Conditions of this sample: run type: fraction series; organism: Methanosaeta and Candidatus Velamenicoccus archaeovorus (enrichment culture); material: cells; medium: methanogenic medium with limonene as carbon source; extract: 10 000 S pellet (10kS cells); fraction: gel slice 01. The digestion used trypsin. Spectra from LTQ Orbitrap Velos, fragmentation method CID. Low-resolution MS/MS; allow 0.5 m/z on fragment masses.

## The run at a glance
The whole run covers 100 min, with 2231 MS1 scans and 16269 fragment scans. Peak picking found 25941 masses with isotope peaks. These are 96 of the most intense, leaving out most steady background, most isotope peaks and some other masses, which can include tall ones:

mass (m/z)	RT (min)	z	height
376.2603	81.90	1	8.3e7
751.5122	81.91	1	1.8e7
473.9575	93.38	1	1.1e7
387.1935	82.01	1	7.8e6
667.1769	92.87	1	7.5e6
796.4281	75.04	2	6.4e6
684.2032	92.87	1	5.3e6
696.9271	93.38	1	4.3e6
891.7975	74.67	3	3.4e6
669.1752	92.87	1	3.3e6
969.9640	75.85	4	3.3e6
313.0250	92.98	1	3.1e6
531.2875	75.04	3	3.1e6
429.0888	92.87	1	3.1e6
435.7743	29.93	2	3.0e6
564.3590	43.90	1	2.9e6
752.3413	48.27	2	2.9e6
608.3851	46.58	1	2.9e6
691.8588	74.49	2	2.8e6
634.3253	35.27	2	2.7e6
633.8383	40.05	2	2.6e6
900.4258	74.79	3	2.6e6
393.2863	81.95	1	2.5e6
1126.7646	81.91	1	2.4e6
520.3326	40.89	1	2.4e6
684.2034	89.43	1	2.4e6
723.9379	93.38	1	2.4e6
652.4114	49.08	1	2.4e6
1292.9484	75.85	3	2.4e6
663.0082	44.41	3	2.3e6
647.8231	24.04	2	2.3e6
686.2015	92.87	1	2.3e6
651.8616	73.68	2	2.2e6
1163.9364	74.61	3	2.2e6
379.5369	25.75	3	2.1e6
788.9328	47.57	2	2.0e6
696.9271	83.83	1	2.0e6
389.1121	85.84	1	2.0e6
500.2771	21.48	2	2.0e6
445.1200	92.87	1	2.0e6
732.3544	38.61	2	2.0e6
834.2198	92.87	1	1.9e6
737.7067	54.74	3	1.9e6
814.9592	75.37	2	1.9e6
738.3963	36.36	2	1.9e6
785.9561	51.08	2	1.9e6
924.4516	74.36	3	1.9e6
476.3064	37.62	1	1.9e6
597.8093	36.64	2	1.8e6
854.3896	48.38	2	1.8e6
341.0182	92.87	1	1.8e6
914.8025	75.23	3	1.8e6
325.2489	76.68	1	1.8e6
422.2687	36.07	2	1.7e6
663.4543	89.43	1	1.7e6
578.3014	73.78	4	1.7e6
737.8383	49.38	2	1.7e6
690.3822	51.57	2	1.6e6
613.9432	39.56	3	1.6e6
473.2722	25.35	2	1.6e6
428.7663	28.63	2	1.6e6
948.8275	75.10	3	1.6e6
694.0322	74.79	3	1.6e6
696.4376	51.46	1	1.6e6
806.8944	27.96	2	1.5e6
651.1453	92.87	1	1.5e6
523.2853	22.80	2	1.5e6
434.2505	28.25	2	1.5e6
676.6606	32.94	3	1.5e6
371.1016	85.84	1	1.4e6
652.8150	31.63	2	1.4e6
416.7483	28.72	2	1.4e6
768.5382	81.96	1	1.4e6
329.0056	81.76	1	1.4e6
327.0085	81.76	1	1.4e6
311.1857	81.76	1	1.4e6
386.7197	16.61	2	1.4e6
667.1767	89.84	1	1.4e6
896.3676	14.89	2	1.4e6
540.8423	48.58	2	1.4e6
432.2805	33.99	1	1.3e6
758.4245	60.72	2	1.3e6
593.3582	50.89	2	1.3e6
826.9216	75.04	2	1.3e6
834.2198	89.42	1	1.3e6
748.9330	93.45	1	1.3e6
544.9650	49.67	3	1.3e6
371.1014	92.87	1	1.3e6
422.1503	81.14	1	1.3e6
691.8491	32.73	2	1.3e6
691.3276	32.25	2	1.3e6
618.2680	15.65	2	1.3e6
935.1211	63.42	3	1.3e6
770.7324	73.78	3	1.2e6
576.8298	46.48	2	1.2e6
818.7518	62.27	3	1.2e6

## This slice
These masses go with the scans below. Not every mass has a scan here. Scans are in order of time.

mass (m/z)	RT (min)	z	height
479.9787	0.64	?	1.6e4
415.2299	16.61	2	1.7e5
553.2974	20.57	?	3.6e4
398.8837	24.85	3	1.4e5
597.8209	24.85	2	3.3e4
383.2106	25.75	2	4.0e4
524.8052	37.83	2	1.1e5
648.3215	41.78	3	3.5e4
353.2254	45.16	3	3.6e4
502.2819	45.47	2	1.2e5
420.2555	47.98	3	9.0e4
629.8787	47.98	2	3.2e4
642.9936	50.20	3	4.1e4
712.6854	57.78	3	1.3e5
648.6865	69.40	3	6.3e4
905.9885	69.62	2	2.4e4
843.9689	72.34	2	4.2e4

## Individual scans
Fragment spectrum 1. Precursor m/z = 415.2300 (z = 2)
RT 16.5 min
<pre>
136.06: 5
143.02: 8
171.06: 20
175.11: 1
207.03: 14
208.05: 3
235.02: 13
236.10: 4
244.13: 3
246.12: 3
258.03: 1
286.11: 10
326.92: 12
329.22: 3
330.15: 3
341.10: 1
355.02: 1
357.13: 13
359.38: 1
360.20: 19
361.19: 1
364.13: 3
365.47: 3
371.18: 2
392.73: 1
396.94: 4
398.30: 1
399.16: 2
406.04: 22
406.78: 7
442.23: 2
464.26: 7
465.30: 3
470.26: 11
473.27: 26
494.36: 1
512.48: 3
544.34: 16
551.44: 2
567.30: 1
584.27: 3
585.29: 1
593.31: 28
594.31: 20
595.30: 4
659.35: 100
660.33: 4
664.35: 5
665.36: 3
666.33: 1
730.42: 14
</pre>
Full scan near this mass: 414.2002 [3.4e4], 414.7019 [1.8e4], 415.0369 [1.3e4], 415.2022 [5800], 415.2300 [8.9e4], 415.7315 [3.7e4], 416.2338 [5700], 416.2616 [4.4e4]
Likeliest peptide: VADALNAR 0.99
Annotated peaks: {"175.11": "y1", "246.12": "y2", "360.20": "y3", "473.27": "y4", "544.34": "y5", "659.35": "y6", "330.15": "y6++", "730.42": "y7", "171.06": "b2", "286.11": "b3", "357.13": "b4", "470.26": "b5", "584.27": "b6", "143.02": "a2", "329.22": "a4", "442.23": "a5", "406.04": "parent-H2O++", "361.19": "y3 isotope", "585.29": "b6 isotope", "660.33": "y6 isotope"}

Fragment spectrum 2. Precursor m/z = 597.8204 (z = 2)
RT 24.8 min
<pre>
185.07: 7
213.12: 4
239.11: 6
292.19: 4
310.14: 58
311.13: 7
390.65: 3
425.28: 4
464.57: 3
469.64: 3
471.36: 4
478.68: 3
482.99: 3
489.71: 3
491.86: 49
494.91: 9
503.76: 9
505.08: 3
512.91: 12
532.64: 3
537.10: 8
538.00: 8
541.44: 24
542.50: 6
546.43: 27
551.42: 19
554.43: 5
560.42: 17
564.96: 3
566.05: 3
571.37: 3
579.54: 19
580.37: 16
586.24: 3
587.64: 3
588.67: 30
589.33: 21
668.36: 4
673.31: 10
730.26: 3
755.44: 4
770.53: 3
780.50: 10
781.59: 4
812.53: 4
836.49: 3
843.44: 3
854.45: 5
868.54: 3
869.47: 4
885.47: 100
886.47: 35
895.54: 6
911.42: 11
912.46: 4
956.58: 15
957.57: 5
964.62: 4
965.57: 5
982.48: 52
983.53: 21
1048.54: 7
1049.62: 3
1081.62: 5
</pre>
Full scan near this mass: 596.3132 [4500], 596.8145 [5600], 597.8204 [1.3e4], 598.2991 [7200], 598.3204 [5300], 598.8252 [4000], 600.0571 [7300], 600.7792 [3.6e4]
Likeliest peptide: LVSDNKLDYK 0.99
Annotated peaks: {"310.14": "y2", "425.28": "y3", "780.50": "y6", "895.54": "y7", "982.48": "y8", "491.86": "y8++", "1081.62": "y9", "541.44": "y9++", "213.12": "b2", "770.53": "b7", "885.47": "b8", "1048.54": "b9", "292.19": "y2-H2O", "868.54": "b8-NH3", "185.07": "a2", "588.67": "parent-H2O++", "781.59": "y6 isotope", "886.47": "b8 isotope", "983.53": "y8 isotope", "1049.62": "b9 isotope"}

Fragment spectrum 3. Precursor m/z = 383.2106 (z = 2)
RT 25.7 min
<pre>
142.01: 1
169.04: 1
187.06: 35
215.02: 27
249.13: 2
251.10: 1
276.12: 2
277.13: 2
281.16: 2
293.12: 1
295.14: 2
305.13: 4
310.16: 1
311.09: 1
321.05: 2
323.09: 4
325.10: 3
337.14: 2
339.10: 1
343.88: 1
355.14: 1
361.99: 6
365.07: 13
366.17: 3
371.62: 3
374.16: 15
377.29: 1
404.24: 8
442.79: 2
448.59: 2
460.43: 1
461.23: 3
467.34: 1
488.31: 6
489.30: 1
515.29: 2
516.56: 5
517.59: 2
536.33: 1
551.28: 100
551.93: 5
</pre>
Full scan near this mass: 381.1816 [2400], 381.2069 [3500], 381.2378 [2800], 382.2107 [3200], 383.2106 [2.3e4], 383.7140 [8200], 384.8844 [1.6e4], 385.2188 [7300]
Likeliest peptide: DVFVTGK 0.35
Annotated peaks: {"305.13": "y3", "404.24": "y4", "551.28": "y5", "215.02": "b2", "461.23": "b4", "187.06": "a2", "374.16": "parent-H2O++"}

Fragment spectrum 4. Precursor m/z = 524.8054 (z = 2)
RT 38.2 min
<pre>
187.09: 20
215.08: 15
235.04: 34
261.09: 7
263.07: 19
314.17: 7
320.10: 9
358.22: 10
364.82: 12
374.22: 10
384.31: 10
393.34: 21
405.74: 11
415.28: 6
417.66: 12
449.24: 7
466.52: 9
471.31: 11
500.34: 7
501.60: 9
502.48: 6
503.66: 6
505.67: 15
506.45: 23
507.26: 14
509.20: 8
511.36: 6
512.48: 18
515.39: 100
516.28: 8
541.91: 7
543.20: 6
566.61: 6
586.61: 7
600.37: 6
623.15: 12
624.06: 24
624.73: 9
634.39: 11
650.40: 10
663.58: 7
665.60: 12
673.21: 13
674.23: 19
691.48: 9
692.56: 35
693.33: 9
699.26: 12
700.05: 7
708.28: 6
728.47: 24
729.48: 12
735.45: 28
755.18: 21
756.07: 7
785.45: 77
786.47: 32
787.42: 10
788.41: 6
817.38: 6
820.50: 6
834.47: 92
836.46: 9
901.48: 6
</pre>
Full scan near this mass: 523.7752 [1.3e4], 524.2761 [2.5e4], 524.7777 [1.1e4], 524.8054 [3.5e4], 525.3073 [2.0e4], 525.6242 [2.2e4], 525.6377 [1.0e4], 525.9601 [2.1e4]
Likeliest peptide: TIVTYLNPK 0.99
Annotated peaks: {"358.22": "y3", "471.31": "y4", "634.39": "y5", "735.45": "y6", "834.47": "y7", "215.08": "b2", "314.17": "b3", "415.28": "b4", "691.48": "b6", "817.38": "y7-NH3", "187.09": "a2", "515.39": "parent-H2O++"}

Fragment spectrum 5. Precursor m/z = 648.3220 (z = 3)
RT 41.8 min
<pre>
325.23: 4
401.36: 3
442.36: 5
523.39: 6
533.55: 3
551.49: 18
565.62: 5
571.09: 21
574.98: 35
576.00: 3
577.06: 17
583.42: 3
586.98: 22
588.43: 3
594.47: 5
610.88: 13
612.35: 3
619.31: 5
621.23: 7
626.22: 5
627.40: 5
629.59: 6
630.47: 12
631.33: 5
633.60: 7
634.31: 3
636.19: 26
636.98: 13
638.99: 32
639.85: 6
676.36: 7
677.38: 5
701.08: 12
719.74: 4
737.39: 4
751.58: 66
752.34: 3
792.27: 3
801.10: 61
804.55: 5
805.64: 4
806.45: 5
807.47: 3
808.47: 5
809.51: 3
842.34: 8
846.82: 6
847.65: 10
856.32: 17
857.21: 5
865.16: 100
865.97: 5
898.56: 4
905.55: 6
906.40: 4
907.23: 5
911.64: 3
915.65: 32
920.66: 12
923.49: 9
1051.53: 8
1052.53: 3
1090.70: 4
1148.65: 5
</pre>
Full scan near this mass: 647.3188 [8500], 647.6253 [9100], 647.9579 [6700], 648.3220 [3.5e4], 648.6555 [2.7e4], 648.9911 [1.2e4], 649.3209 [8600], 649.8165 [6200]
Likeliest peptide: ITQVTEVAGM[Oxidation]DDELHIR 0.99
Annotated peaks: {"551.49": "y9++", "586.98": "y10++", "636.19": "y11++", "701.08": "y12++", "751.58": "y13++", "801.10": "y14++", "865.16": "y15++", "577.06": "y15+++", "915.65": "y16++", "610.88": "y16+++", "442.36": "b4", "842.34": "b8", "638.99": "b12++", "571.09": "y15-H2O+++", "856.32": "y15-H2O++ or y15-NH3++"}

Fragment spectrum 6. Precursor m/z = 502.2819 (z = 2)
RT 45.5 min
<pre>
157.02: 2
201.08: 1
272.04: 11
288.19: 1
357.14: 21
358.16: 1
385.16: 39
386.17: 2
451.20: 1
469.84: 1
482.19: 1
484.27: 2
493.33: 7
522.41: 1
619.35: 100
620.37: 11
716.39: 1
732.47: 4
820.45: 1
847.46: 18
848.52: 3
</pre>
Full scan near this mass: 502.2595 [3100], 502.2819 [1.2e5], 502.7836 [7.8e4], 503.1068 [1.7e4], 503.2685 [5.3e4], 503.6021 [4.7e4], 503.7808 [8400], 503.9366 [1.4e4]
Likeliest peptide: GVDIPAYIR 0.99
Annotated peaks: {"288.19": "y2", "619.35": "y5", "732.47": "y6", "847.46": "y7", "272.04": "b3", "385.16": "b4", "716.39": "b7", "357.14": "a4", "493.33": "parent-H2O++", "386.17": "b4 isotope", "620.37": "y5 isotope", "848.52": "y7 isotope"}

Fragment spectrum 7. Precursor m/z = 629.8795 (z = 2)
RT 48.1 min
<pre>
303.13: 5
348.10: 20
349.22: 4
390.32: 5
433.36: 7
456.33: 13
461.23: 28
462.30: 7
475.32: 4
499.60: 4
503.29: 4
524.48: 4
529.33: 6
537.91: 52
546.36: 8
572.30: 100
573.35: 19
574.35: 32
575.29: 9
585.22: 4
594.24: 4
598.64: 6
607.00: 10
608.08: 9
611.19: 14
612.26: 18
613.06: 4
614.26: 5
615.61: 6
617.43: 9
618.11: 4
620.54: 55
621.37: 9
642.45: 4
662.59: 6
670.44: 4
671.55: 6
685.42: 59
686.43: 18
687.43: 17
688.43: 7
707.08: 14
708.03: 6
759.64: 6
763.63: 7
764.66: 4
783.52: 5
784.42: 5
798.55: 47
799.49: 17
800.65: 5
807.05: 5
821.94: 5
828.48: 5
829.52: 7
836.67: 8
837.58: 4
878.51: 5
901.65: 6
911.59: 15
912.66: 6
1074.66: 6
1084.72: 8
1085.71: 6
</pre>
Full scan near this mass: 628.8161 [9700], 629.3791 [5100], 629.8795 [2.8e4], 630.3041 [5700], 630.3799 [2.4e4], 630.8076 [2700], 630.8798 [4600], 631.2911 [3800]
Likeliest peptide: ALYLILPGKDR 0.99
Annotated peaks: {"475.32": "y4", "572.30": "y5", "685.42": "y6", "798.55": "y7", "911.59": "y8", "456.33": "y8++", "1074.66": "y9", "537.91": "y9++", "348.10": "b3", "461.23": "b4", "574.35": "b5", "784.42": "b7", "1084.72": "b10", "433.36": "a4", "546.36": "a5", "620.54": "parent-H2O++", "462.30": "b4 isotope", "573.35": "y5 isotope", "575.29": "b5 isotope", "686.43": "y6 isotope", "799.49": "y7 isotope", "912.66": "y8 isotope", "1085.71": "b10 isotope"}

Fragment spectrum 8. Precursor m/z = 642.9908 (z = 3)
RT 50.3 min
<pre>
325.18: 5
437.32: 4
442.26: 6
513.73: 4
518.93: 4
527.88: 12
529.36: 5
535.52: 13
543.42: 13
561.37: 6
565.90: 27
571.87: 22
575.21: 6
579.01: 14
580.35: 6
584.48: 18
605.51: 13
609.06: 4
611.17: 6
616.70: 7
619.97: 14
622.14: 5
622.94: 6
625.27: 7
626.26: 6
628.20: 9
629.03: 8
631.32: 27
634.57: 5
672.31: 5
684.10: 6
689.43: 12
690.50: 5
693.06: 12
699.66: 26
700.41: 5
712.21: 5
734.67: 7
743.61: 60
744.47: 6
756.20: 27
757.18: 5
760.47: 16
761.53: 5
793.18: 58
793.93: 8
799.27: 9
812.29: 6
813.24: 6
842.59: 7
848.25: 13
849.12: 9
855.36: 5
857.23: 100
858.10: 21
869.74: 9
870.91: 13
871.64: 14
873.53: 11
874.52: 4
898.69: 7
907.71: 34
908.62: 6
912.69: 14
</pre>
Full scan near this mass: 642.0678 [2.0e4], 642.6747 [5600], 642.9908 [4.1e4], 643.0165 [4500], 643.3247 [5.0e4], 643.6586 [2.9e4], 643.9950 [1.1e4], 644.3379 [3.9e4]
Compared with scan 5, this peptide measures about 15.99 Da lighter. Recurring here: that scan's b4 and b8. Moved by the same mass, divided by the ion's charge: that scan's y10++ to 579.01, y11++ to 628.20, y12++ to 693.06, y13++ to 743.61, y14++ to 793.18.
Likeliest peptide: ITQVTEVAGMDDELHIR 0.99
Annotated peaks: {"579.01": "y10++", "628.20": "y11++", "693.06": "y12++", "743.61": "y13++", "793.18": "y14++", "857.23": "y15++", "571.87": "y15+++", "907.71": "y16++", "605.51": "y16+++", "442.26": "b4", "672.31": "b6", "842.59": "b8", "543.42": "y9++ or b5"}

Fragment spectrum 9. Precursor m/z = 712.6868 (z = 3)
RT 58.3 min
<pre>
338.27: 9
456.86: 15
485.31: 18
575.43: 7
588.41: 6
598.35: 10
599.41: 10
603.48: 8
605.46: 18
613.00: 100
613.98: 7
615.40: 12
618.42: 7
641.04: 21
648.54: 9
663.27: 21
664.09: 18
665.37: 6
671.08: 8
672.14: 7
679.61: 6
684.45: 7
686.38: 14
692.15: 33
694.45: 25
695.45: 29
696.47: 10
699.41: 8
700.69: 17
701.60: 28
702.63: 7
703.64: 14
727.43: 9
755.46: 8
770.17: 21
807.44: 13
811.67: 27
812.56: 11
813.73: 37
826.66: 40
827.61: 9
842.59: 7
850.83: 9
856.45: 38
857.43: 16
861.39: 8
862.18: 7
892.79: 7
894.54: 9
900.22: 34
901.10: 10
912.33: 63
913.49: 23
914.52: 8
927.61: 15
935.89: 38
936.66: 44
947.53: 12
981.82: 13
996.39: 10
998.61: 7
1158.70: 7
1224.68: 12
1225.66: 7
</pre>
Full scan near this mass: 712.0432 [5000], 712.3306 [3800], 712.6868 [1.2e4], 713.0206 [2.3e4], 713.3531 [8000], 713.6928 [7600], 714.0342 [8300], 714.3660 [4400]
Likeliest peptide: MRPTEPVTPEAAEELFYR 0.99
Annotated peaks: {"338.27": "y2", "485.31": "y3", "598.35": "y4", "727.43": "y5", "856.45": "y6", "927.61": "y7", "998.61": "y8", "1224.68": "y10", "613.00": "y10++", "615.40": "b5", "912.33": "b8", "456.86": "b8++", "605.46": "b11++", "641.04": "b12++", "770.17": "b14++", "826.66": "b15++", "900.22": "b16++", "981.82": "b17++", "694.45": "b6-H2O", "695.45": "b6-NH3", "894.54": "b8-H2O", "684.45": "a6", "663.27": "y11++ or y17-H2O+++", "696.47": "b6-NH3 isotope", "857.43": "y6 isotope", "913.49": "b8 isotope", "1225.66": "y10 isotope"}

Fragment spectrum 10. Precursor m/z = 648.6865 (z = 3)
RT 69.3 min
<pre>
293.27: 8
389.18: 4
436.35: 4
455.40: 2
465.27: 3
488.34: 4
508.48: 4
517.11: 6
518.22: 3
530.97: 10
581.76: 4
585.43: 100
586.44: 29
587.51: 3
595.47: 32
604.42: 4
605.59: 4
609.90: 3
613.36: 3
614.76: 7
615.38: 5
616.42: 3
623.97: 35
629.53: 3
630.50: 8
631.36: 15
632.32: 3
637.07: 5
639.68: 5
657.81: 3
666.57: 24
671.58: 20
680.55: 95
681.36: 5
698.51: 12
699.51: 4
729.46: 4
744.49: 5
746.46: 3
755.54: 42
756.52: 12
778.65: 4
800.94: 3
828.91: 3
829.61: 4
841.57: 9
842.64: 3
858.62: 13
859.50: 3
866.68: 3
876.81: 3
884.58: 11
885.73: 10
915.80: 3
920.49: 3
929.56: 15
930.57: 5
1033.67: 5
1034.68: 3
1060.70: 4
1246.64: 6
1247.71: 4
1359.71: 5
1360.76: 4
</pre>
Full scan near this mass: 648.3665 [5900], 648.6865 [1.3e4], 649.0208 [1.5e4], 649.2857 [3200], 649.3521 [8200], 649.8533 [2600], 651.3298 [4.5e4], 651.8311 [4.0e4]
Likeliest peptide: SDIKATLEAMEGLPVTIR 0.99
Annotated peaks: {"488.34": "y4", "585.43": "y5", "293.27": "y5++", "698.51": "y6", "755.54": "y7", "884.58": "y8", "508.48": "y9++", "729.46": "b7", "858.62": "b8", "929.56": "b9", "465.27": "b9++", "1060.70": "b10", "530.97": "b10++", "595.47": "b11++", "1246.64": "b12", "623.97": "b12++", "1359.71": "b13", "680.55": "b13++", "778.65": "b15++", "828.91": "b16++", "841.57": "b8-NH3", "671.58": "b13-H2O++", "586.44": "y5 isotope", "699.51": "y6 isotope", "756.52": "y7 isotope", "842.64": "b8-NH3 isotope", "859.50": "b8 isotope", "930.57": "b9 isotope", "1247.71": "b12 isotope", "1360.76": "b13 isotope"}

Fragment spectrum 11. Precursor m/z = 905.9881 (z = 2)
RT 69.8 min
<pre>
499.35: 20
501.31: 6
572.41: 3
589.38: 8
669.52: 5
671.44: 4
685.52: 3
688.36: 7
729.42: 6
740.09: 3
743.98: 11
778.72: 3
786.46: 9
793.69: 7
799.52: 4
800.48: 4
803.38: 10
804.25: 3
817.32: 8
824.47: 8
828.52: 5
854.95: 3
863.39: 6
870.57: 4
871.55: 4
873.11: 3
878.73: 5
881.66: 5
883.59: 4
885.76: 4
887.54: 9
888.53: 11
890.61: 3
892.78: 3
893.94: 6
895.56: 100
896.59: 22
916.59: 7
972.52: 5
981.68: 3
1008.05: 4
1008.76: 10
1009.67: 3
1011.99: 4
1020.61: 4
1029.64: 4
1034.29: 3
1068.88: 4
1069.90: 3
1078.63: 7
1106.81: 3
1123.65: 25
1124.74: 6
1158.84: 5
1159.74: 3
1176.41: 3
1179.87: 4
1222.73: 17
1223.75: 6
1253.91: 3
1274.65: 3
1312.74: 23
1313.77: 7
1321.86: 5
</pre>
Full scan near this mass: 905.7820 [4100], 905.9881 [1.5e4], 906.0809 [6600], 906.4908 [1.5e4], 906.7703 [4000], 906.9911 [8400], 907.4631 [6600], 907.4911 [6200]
Likeliest peptide: NVEFVVDIPEGLPQVR 0.99
Annotated peaks: {"499.35": "y4", "669.52": "y6", "895.56": "y8", "1008.76": "y9", "1123.65": "y10", "1222.73": "y11", "1321.86": "y12", "799.52": "y14++", "589.38": "b5", "688.36": "b6", "803.38": "b7", "916.59": "b8", "1312.74": "b12", "572.41": "b5-NH3", "671.44": "b6-NH3", "786.46": "b7-NH3", "888.53": "a8", "804.25": "b7 isotope", "896.59": "y8 isotope", "1009.67": "y9 isotope", "1223.75": "y11 isotope", "1313.77": "b12 isotope"}

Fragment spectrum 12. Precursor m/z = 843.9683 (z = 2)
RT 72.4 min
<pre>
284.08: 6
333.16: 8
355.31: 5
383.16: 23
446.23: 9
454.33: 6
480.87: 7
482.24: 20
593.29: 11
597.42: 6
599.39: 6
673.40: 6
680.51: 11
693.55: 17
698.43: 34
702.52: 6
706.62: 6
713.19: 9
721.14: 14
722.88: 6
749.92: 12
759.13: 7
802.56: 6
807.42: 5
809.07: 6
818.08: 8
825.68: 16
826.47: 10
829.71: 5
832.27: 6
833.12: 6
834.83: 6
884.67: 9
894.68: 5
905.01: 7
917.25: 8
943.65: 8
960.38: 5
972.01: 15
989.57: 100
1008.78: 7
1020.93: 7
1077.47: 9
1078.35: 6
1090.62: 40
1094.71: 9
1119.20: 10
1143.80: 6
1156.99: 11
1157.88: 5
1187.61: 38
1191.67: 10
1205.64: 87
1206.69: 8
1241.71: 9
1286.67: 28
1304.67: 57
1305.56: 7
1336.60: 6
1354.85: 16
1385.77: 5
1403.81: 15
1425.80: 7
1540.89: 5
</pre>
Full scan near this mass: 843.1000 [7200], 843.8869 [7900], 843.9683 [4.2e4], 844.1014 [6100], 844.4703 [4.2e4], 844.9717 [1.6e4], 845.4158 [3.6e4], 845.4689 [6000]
Likeliest peptide: GLIVVDTPDALFIADK 0.99
Annotated peaks: {"333.16": "y3", "446.23": "y4", "593.29": "y5", "706.62": "y6", "989.57": "y9", "1090.62": "y10", "1205.64": "y11", "1304.67": "y12", "1403.81": "y13", "702.52": "y13++", "759.13": "y14++", "284.08": "b3", "383.16": "b4", "482.24": "b5", "597.42": "b6", "698.43": "b7", "1094.71": "b11", "1241.71": "b12", "1354.85": "b13", "1425.80": "b14", "1540.89": "b15", "1187.61": "y11-H2O", "1286.67": "y12-H2O", "1385.77": "y13-H2O", "693.55": "y13-H2O++", "749.92": "y14-H2O++", "680.51": "b7-H2O", "355.31": "a4", "454.33": "a5", "1206.69": "y11 isotope", "1305.56": "y12 isotope"}

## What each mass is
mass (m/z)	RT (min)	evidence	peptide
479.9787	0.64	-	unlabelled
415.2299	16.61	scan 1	VADALNAR
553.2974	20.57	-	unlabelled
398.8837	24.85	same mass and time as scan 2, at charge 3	LVSDNKLDYK
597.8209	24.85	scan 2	LVSDNKLDYK
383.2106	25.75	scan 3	DVFVTGK (only a guess)
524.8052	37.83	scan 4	TIVTYLNPK
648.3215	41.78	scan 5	ITQVTEVAGM[Oxidation]DDELHIR
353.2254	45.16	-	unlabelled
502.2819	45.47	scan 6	GVDIPAYIR
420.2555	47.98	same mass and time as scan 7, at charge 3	ALYLILPGKDR
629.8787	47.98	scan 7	ALYLILPGKDR
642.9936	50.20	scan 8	ITQVTEVAGMDDELHIR
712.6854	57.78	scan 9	MRPTEPVTPEAAEELFYR
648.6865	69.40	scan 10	SDIKATLEAMEGLPVTIR
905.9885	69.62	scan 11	NVEFVVDIPEGLPQVR
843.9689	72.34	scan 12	GLIVVDTPDALFIADK